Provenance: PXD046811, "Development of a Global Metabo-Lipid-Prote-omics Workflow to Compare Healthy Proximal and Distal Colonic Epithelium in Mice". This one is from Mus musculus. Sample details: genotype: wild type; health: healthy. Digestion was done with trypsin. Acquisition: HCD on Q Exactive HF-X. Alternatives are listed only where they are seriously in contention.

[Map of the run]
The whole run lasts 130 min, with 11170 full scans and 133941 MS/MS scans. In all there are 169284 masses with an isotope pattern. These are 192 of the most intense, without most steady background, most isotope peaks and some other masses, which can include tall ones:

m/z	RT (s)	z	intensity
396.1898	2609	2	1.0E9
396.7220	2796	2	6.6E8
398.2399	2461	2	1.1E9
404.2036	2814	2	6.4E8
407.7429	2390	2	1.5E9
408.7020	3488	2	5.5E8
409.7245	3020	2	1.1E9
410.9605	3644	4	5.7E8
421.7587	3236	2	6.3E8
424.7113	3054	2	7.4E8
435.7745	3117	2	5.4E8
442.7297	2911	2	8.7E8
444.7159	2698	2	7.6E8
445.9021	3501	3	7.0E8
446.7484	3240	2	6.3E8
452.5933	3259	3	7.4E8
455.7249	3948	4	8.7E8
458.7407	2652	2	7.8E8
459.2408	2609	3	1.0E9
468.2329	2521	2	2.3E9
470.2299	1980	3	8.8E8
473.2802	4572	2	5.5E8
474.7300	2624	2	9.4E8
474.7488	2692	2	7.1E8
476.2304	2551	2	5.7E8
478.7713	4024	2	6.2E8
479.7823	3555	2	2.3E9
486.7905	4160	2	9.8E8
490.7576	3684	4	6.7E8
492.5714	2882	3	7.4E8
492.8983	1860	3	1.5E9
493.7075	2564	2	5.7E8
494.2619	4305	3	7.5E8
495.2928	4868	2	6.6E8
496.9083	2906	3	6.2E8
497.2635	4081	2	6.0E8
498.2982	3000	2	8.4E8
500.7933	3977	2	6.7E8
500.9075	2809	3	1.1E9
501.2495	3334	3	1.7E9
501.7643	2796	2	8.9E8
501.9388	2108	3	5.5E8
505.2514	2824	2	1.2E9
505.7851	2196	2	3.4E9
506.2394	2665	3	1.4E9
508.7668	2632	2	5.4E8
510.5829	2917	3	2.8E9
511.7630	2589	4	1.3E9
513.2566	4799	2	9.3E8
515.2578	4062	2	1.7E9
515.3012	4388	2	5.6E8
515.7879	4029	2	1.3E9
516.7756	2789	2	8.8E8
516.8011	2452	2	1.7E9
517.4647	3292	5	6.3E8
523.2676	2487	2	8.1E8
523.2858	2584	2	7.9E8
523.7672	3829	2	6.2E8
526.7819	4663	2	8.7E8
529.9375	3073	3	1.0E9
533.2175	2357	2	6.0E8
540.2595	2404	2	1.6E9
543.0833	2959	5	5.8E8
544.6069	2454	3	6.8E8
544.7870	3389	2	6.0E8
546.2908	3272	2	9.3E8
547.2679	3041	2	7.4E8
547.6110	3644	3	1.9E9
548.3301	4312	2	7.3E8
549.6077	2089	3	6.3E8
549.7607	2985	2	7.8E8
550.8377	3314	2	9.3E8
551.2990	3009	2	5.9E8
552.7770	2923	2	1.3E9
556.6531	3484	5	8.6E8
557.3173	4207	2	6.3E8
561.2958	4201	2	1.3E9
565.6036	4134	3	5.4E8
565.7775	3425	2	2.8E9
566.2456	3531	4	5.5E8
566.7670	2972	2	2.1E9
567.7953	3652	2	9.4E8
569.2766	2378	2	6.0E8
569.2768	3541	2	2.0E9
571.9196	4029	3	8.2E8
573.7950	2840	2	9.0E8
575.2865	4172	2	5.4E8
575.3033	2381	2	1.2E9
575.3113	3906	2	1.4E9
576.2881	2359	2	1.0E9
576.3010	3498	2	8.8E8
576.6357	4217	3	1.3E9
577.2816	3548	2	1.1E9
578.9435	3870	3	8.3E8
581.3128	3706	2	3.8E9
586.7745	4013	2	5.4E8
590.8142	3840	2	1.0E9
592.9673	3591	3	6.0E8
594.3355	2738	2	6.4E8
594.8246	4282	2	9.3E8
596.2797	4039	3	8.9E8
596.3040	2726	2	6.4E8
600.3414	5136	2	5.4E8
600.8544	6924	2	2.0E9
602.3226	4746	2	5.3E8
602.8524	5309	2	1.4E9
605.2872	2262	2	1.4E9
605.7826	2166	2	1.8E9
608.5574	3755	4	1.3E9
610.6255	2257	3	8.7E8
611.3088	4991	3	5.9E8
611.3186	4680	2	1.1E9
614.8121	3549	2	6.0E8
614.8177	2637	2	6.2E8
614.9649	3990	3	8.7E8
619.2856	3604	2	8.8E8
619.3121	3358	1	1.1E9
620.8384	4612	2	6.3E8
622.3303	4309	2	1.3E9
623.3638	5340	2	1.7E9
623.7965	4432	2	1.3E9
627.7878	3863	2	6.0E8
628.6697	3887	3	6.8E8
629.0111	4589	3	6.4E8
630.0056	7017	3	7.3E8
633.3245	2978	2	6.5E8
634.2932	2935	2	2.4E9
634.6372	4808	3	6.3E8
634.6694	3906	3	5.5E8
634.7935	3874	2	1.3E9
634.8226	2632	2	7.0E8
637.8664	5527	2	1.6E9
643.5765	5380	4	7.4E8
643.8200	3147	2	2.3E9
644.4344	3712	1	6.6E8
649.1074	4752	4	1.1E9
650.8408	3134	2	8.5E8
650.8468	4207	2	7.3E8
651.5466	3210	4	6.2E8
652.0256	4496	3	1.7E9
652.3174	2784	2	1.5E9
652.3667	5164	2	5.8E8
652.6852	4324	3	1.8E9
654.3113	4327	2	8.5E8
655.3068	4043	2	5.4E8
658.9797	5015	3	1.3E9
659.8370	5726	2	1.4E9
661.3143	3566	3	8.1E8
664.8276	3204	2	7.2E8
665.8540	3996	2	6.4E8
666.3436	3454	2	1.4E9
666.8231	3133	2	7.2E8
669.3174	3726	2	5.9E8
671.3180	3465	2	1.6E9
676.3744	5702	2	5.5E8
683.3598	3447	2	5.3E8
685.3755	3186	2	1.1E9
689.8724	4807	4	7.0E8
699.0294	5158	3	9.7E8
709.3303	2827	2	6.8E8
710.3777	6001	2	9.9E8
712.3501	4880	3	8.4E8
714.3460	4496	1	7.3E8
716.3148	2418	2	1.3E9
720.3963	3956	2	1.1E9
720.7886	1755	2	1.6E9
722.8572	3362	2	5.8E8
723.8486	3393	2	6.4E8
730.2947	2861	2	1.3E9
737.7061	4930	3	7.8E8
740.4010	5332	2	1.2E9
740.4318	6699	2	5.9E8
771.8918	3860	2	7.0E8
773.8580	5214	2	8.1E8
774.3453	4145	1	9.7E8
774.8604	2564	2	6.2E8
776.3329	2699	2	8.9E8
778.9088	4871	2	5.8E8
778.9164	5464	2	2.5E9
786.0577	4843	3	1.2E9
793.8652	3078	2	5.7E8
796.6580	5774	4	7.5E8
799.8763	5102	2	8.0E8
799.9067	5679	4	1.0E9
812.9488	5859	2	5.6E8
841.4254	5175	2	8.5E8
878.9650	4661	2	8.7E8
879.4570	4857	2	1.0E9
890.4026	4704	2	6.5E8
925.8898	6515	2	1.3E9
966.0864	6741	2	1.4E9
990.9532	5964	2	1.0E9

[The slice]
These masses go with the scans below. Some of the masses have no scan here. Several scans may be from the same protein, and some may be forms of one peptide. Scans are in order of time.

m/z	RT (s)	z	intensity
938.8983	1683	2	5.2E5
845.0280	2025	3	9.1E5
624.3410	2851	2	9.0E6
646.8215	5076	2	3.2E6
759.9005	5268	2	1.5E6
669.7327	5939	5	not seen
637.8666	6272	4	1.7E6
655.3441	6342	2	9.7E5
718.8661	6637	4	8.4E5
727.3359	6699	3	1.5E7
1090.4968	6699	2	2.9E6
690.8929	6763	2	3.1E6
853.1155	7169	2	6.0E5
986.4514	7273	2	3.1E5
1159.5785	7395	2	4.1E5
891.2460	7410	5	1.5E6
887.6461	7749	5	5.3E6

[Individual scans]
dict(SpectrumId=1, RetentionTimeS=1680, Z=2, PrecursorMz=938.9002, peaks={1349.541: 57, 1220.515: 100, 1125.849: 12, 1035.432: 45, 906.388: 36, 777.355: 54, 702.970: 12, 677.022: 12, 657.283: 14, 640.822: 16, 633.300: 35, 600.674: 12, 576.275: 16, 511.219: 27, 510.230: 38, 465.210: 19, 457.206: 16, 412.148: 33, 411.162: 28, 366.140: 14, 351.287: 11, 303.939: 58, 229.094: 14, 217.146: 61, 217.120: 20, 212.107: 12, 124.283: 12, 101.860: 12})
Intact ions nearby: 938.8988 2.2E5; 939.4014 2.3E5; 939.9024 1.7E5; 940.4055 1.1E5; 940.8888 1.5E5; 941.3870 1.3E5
Likeliest peptide: EAGGNVEGQEEGSGGGESAR - very likely, 90%
Fragment matches: 229.094 (int. GGN); 411.162 (b5-H2O); 412.148 (b5-NH3); 510.230 (b6-H2O); 511.219 (b6-NH3); 576.275 (y6); 633.300 (y7); 657.283 (b7); 777.355 (y9); 906.388 (y10); 1035.432 (y11); 1220.515 (y13); 1349.541 (y14)

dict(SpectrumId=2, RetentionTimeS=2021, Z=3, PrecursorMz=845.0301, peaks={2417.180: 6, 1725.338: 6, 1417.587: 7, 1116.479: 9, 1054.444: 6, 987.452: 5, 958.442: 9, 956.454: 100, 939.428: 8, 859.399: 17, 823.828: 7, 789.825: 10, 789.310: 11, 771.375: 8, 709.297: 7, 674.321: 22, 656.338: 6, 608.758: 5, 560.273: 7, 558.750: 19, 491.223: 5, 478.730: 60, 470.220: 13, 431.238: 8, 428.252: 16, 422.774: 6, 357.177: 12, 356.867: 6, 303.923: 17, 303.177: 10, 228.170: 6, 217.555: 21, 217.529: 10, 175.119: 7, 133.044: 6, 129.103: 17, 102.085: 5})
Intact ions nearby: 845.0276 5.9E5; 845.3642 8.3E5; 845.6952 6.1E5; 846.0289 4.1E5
Likeliest peptide: VKAEPMDTDDNSNC(+57.02)PGQNEQQR - near certain, 98%
Fragment matches: 133.044 (imm(C(cam))); 175.119 (y1); 228.170 (b2); 303.177 (y2); 428.252 (b4); 431.238 (y3); 470.220 (y8-NH3++); 478.730 (y8++); 558.750 (y9++); 560.273 (y4); 608.758 (b11++); 656.338 (b6); 674.321 (y5); 709.297 (b13++); 771.375 (b7); 789.310 (b14++); 859.399 (y7); 939.428 (y8-NH3); 956.454 (y8); 987.452 (b9); 1116.479 (y9); 1417.587 (b13)

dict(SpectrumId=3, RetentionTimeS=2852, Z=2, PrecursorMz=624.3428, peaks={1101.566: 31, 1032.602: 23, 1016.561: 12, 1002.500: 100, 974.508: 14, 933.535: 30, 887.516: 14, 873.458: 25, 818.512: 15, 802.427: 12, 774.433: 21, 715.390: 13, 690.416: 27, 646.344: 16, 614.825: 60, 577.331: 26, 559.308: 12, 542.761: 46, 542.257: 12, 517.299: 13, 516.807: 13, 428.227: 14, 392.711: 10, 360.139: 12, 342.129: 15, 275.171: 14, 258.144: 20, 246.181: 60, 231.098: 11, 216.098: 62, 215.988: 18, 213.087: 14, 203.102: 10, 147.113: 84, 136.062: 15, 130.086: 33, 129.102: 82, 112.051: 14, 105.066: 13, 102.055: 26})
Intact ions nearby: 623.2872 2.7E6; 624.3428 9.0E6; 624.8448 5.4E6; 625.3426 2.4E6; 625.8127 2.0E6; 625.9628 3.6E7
Likeliest peptide: not identified
Seems to contain ions of: SQVDKLTLTSR, 2+, precursor 624.35. Ions: 216.098 (b2); 577.331 (y5); 690.416 (y6); 818.512 (y7); 933.535 (y8); 1032.602 (y9)

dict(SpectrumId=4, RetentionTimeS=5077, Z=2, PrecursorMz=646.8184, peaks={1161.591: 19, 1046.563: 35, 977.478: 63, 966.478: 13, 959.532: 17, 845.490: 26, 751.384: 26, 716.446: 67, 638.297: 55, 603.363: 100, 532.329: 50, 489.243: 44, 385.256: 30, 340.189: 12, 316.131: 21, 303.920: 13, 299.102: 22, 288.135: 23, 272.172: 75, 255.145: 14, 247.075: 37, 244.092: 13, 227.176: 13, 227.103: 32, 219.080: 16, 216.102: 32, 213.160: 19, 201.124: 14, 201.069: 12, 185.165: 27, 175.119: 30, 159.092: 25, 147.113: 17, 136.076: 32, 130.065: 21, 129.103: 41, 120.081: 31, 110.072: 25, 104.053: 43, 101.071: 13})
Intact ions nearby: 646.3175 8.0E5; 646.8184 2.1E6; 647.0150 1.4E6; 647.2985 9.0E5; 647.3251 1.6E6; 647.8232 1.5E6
Likeliest peptide: MDSNELAFIPR - near certain, 99%
Fragment matches: 104.053 (imm(M)); 120.081 (imm(F)); 175.119 (y1); 219.080 (a2); 244.092 (int. NE); 247.075 (b2); 255.145 (y2-NH3); 272.172 (y2); 385.256 (y3); 532.329 (y4); 603.363 (y5); 716.446 (y6); 845.490 (y7); 959.532 (y8); 1046.563 (y9); 1161.591 (y10)

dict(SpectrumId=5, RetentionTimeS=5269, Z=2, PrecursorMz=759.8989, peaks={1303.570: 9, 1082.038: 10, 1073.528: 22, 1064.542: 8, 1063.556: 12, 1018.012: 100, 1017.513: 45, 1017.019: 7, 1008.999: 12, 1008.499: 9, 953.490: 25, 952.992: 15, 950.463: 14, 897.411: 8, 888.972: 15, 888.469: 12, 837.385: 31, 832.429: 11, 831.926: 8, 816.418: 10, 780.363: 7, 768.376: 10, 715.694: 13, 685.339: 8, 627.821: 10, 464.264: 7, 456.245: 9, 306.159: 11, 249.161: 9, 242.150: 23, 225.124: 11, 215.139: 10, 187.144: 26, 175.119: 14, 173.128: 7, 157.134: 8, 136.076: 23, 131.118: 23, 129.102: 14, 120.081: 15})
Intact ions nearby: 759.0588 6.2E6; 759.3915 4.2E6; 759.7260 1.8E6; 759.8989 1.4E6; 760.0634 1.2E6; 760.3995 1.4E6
Likeliest peptide: AALEALLGGGEQAYR - very likely, 90%
Fragment matches: 136.076 (imm(Y)); 175.119 (y1); 456.245 (b5); 780.363 (y7); 837.385 (y8); 950.463 (y9); 1063.556 (y10)

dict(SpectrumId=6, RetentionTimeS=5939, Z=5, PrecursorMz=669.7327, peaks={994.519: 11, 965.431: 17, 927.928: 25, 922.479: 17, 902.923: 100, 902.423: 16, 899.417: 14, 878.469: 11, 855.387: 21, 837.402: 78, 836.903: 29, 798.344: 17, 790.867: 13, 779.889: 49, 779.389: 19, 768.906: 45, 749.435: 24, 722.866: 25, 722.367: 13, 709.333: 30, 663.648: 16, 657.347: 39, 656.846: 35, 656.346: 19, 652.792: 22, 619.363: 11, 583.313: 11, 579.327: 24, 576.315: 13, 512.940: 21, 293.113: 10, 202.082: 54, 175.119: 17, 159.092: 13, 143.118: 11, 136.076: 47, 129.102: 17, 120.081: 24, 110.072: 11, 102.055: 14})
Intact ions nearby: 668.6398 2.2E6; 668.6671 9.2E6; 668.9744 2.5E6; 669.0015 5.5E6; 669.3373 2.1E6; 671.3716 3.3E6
Likeliest peptide: KMGEDMHTIGFGIYEVPEELTGQTNIHLGK - toss-up, 60%
Fragment matches: 102.055 (imm(E)); 110.072 (imm(H)); 120.081 (imm(F)); 129.102 (y1-H2O); 136.076 (imm(Y)); 512.940 (y14+++); 652.792 (b12++); 709.333 (b13++); 768.906 (y14++); 790.867 (b14++); 855.387 (b15++)

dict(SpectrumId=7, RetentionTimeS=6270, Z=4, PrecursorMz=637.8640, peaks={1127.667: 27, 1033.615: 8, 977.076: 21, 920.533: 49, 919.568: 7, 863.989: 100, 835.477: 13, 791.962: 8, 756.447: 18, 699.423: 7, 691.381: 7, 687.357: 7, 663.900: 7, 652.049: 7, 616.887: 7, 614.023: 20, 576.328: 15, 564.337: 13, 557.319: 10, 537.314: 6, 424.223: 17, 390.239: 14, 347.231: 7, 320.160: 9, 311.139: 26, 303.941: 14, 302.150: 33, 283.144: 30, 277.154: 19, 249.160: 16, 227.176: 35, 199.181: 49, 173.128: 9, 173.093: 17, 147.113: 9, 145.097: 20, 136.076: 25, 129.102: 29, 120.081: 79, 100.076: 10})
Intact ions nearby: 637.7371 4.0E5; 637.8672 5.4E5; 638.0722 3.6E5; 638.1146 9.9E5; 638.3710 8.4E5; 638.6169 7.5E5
Likeliest peptide: ATFYLLIGSANAAKPDLDKVISLK - near certain, 99%
Fragment matches: 120.081 (imm(F)); 129.102 (y1-H2O); 136.076 (imm(Y)); 145.097 (a2); 147.113 (y1); 173.093 (b2); 199.181 (int. LL-CO); 227.176 (int. LL); 249.160 (int. YL-CO); 277.154 (int. YL); 283.144 (int. FY-CO); 302.150 (b3-H2O); 311.139 (int. FY); 320.160 (b3); 347.231 (y3); 390.239 (int. YLL); 424.223 (int. FYL); 557.319 (y16+++); 564.337 (y10++); 576.328 (y17+++); 614.023 (y18+++); 663.900 (y12++); 691.381 (b6-H2O); 699.423 (y13++); 756.447 (y14++); 791.962 (y15++); 835.477 (y16++); 863.989 (y17++); 920.533 (y18++); 977.076 (y19++); 1033.615 (y20++); 1127.667 (y10)

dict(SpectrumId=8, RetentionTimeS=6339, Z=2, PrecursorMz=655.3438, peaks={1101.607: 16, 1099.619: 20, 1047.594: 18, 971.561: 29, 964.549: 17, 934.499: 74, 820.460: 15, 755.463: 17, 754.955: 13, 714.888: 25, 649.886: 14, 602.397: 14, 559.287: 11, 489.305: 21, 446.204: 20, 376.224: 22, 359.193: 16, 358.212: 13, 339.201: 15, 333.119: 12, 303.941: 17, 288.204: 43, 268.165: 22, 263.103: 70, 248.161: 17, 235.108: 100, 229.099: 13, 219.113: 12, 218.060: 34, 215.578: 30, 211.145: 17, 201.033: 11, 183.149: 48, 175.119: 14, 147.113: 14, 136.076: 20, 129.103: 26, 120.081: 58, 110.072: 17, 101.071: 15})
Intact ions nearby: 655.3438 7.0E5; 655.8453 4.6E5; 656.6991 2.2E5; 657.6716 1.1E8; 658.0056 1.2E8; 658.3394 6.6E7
Likeliest peptide: DFINW(+31.99)LIQTK - very likely, 90%
Fragment matches: 101.071 (imm(Q)); 120.081 (imm(F)); 129.103 (y1-H2O); 147.113 (y1); 235.108 (a2); 248.161 (y2); 263.103 (b2); 333.119 (int. NW(+31.99)); 358.212 (y3-H2O); 359.193 (y3-NH3); 376.224 (y3); 446.204 (int. INW(+31.99)); 489.305 (y4); 559.287 (int. INW(+31.99)L); 602.397 (y5); 820.460 (y6); 934.499 (y7); 1047.594 (y8)

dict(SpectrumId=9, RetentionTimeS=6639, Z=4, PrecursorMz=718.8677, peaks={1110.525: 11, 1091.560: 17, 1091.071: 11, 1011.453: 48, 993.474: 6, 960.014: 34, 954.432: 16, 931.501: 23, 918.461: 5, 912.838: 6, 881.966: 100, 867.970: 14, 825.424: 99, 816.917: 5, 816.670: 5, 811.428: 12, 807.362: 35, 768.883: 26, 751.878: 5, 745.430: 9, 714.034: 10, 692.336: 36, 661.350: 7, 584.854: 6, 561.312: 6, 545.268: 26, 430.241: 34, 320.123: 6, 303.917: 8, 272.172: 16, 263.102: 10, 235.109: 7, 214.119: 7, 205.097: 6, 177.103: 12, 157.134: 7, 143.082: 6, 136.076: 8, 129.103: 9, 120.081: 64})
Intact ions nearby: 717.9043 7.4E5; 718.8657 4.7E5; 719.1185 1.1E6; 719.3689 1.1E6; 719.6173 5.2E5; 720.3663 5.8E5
Likeliest peptide: YTQSN(+0.98)GRRPFGISALIVGFDFDGTPR - toss-up, 40%
Fragment matches: 120.081 (imm(F)); 136.076 (imm(Y)); 177.103 (int. FG-CO); 205.097 (int. FG); 235.109 (int. FD-CO); 263.102 (int. FD); 272.172 (y2); 320.123 (int. GFD); 430.241 (y4); 545.268 (y5); 692.336 (y6); 768.883 (b14++); 807.362 (y7); 816.917 (b15-NH3++); 825.424 (b15++); 881.966 (b16++); 931.501 (b17++); 954.432 (y8); 960.014 (b18++); 1011.453 (y9); 1110.525 (y10)

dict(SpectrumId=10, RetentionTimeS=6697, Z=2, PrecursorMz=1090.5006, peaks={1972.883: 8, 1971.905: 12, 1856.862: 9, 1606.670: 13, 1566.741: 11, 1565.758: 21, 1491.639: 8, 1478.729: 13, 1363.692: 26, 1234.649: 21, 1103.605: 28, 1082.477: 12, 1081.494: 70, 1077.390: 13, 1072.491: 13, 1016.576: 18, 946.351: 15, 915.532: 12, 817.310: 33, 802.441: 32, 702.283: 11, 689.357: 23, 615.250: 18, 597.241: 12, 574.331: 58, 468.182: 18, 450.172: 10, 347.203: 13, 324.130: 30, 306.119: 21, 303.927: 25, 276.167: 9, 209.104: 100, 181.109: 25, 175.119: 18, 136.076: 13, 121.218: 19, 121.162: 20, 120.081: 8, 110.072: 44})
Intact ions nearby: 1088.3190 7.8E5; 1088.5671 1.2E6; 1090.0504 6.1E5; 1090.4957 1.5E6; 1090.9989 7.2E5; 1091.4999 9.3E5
Likeliest peptide: HADGSFSDEMSTILDNLATR - near certain, 99%
Fragment matches: 110.072 (imm(H)); 120.081 (imm(F)); 175.119 (y1); 181.109 (a2); 209.104 (b2); 276.167 (y2); 306.119 (b3-H2O); 324.130 (b3); 347.203 (y3); 450.172 (b5-H2O); 468.182 (b5); 574.331 (y5); 597.241 (b6-H2O); 615.250 (b6); 689.357 (y6); 702.283 (b7); 802.441 (y7); 817.310 (b8); 915.532 (y8); 946.351 (b9); 1016.576 (y9); 1077.390 (b10); 1081.494 (prec-H2O++); 1103.605 (y10); 1234.649 (y11); 1363.692 (y12); 1478.729 (y13); 1491.639 (b14); 1565.758 (y14); 1606.670 (b15); 1856.862 (y17); 1971.905 (y18)

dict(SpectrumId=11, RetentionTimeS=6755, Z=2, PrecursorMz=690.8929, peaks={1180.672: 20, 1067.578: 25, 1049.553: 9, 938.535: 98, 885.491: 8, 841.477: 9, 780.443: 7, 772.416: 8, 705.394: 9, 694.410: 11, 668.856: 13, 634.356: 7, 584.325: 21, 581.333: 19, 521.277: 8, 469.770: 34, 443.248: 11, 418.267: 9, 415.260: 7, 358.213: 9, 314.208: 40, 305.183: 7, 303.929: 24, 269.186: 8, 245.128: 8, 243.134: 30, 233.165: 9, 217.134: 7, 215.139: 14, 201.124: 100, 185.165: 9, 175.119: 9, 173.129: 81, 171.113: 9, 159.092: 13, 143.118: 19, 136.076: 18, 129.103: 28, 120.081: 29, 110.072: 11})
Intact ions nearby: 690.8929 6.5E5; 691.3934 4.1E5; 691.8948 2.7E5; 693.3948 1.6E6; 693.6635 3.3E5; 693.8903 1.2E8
Likeliest peptide: SLLEPFIYLASK - near certain, 99%
Fragment matches: 120.081 (imm(F)); 129.103 (y1-H2O); 136.076 (imm(Y)); 173.129 (a2); 201.124 (b2); 215.139 (int. LE-CO); 217.134 (int. PF-CO); 243.134 (int. LE); 245.128 (int. PF); 305.183 (y3); 314.208 (b3); 358.213 (int. PFI); 418.267 (y4); 443.248 (b4); 469.770 (y8++); 521.277 (int. PFIY); 581.333 (y5); 634.356 (int. PFIYL); 694.410 (y6); 705.394 (int. PFIYLA); 841.477 (y7); 938.535 (y8); 1049.553 (y9-H2O); 1067.578 (y9); 1180.672 (y10)

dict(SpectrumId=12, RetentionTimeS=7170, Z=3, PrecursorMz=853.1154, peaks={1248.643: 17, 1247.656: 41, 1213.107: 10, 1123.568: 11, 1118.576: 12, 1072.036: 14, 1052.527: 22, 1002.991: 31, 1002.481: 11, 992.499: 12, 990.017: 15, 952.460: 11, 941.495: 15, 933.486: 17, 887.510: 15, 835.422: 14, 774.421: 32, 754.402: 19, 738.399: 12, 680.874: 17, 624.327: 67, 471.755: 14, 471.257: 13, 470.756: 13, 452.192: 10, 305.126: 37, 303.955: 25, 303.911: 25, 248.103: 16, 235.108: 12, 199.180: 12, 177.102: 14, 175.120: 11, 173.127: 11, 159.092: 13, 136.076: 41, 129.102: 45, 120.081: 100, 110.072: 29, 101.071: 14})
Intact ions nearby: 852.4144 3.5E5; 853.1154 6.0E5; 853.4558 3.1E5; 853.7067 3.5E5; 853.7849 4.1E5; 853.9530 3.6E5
Likeliest peptide: no reliable match

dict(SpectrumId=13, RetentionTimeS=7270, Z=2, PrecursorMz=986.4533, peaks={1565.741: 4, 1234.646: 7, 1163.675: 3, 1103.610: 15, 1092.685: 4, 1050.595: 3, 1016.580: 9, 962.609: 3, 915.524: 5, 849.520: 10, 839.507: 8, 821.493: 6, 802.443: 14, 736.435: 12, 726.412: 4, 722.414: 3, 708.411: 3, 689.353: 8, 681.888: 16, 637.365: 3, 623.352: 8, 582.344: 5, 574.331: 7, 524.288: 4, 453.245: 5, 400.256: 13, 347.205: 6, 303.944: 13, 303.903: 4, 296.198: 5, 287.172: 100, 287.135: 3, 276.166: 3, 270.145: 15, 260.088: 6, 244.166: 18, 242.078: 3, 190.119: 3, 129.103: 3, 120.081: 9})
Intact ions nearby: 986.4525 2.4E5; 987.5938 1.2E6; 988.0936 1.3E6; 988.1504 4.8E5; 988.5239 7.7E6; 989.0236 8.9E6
Relative to scan 10, the neutral mass is about 208.09 Da lighter. Recurring here: scan 10's y5, y6, y7, y8, y9, y10, y11 and y14. Shifted by that mass: that scan's b5 to 260.088 (b3 here).
Likeliest peptide: DGSFSDEMSTILDNLATR - near certain, 99%
Fragment matches: 120.081 (imm(F)); 242.078 (b3-H2O); 260.088 (b3); 276.166 (y2); 347.205 (y3); 574.331 (y5); 689.353 (y6); 802.443 (y7); 915.524 (y8); 1016.580 (y9); 1103.610 (y10); 1234.646 (y11); 1565.741 (y14)

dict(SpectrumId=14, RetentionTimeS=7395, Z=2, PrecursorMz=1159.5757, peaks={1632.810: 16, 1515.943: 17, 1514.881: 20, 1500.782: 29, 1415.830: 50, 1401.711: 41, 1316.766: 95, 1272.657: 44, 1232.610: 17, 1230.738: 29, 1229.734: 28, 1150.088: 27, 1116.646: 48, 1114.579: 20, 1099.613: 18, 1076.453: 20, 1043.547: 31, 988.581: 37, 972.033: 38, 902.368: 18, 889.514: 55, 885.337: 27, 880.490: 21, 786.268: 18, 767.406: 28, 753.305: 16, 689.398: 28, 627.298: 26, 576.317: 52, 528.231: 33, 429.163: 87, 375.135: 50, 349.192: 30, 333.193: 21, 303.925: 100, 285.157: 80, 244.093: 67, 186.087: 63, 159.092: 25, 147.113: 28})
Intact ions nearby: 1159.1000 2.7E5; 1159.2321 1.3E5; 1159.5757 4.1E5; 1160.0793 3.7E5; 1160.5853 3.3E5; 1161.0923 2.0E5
Likeliest peptide: GQVIDSSMVEGTAYLSSFLWK - near certain, 99%
Fragment matches: 147.113 (y1); 159.092 (imm(W)); 186.087 (b2); 285.157 (b3); 333.193 (y2); 576.317 (y4-NH3); 767.406 (y6); 880.490 (y7); 1043.547 (y8); 1114.579 (y9); 1272.657 (y11); 1401.711 (y12); 1500.782 (y13)

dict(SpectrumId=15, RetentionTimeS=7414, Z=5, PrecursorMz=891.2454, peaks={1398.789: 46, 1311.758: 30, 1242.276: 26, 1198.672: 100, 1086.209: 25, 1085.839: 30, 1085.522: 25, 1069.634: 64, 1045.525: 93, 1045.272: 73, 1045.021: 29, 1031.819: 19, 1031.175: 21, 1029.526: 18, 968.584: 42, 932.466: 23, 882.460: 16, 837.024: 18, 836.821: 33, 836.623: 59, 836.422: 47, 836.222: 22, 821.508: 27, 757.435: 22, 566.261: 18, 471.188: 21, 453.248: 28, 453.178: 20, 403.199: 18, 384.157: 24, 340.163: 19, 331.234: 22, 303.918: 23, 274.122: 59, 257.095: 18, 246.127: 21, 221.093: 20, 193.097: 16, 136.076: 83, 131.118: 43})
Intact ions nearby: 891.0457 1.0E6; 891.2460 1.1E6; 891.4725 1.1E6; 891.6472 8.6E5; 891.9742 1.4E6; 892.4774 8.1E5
Likeliest peptide: LC(+57.02)P(+15.99)GGQLPFLLYGTEVHTDTNKIEEFLEAMLC(+57.02)PPRYPK as its M+2 isotope - toss-up, 40% or LC(+57.02)PGGQLPFLLYGTEVHTDTNKIEEFLEAM(+15.99)LC(+57.02)PPRYPK as its M+2 isotope - long shot, 15%
Positional isomers that this scan does not fully resolve.
Fragment matches under the best match: 136.076 (imm(Y)); 246.127 (a2); 274.122 (b2); 757.435 (y6); 836.222 (y36^5); 836.422 (y36^5 13C); 836.623 (y36^5 13C2); 836.821 (y36^5 13C3)

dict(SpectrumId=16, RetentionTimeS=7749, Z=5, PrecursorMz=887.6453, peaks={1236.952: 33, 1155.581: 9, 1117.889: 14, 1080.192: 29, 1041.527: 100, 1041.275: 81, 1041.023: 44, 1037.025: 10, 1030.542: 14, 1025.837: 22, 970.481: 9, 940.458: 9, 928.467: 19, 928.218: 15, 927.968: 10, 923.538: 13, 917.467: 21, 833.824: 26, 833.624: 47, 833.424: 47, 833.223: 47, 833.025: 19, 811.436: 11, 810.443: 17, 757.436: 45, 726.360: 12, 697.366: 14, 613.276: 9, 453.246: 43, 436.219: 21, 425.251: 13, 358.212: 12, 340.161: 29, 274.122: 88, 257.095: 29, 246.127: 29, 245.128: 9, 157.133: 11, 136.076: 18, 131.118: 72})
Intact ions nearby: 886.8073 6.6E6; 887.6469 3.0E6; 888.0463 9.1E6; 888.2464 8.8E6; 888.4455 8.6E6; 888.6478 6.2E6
Likeliest peptide: LC(+57.02)PGGQLPFLLYGTEVHTDTNKIEEFLEAMLC(+57.02)PPRYPK - very likely, 90%
Fragment matches: 136.076 (imm(Y)); 246.127 (a2); 274.122 (b2); 340.161 (int. PGGQ); 358.212 (int. LPF); 453.246 (int. PGGQL); 613.276 (b6); 726.360 (b7); 757.436 (y6); 833.025 (y36^5); 833.223 (y36^5 13C); 833.424 (y36^5 13C2); 833.624 (y36^5 13C3); 917.467 (y7); 940.458 (y15++); 970.481 (b9); 1025.837 (y26+++); 1030.542 (y8); 1080.192 (y27+++); 1117.889 (y28+++); 1155.581 (y29+++); 1236.952 (y31+++)

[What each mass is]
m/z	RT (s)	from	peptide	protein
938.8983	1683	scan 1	EAGGNVEGQEEGSGGGESAR	Fam83f
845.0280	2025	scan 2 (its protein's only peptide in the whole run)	VKAEPMDTDDNSNC(+57.02)PGQNEQQR	Med7 (rests on one peptide)
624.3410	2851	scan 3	unassigned	-
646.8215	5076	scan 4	MDSNELAFIPR	Islr
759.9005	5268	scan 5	AALEALLGGGEQAYR	Fam83f
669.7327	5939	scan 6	KMGEDMHTIGFGIYEVPEELTGQTNIHLGK (uncertain)	Capn2, if the peptide is right
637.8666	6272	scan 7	ATFYLLIGSANAAKPDLDKVISLK	Tomm70
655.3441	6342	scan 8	DFINW(+31.99)LIQTK	Gcg
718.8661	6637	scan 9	YTQSN(+0.98)GRRPFGISALIVGFDFDGTPR (only a guess)	Psma7, if the peptide is right
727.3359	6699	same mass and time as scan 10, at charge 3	HADGSFSDEMSTILDNLATR	Gcg
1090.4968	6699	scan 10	HADGSFSDEMSTILDNLATR	Gcg
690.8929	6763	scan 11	SLLEPFIYLASK	Nkiras2
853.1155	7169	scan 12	unassigned	-
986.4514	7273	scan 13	DGSFSDEMSTILDNLATR	Gcg
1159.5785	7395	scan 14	GQVIDSSMVEGTAYLSSFLWK	Amacr
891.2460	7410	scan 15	LC(+57.02)P(+15.99)GGQLPFLLYGTEVHTDTNKIEEFLEAMLC(+57.02)PPRYPK as its M+2 isotope (only a guess)	Clic1, if the peptide is right
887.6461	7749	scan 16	LC(+57.02)PGGQLPFLLYGTEVHTDTNKIEEFLEAMLC(+57.02)PPRYPK	Clic1

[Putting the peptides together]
- Scans 1 and 5: 2 peptides of Protein FAM83F (Fam83f, Q3UKU4). These scans cover residues 33-47 and 344-363 of its 495 residues.
- Scans 8, 10 and 13: 3 peptides of Pro-glucagon (Gcg, P55095). These scans cover residues 146-175 of its 180 residues.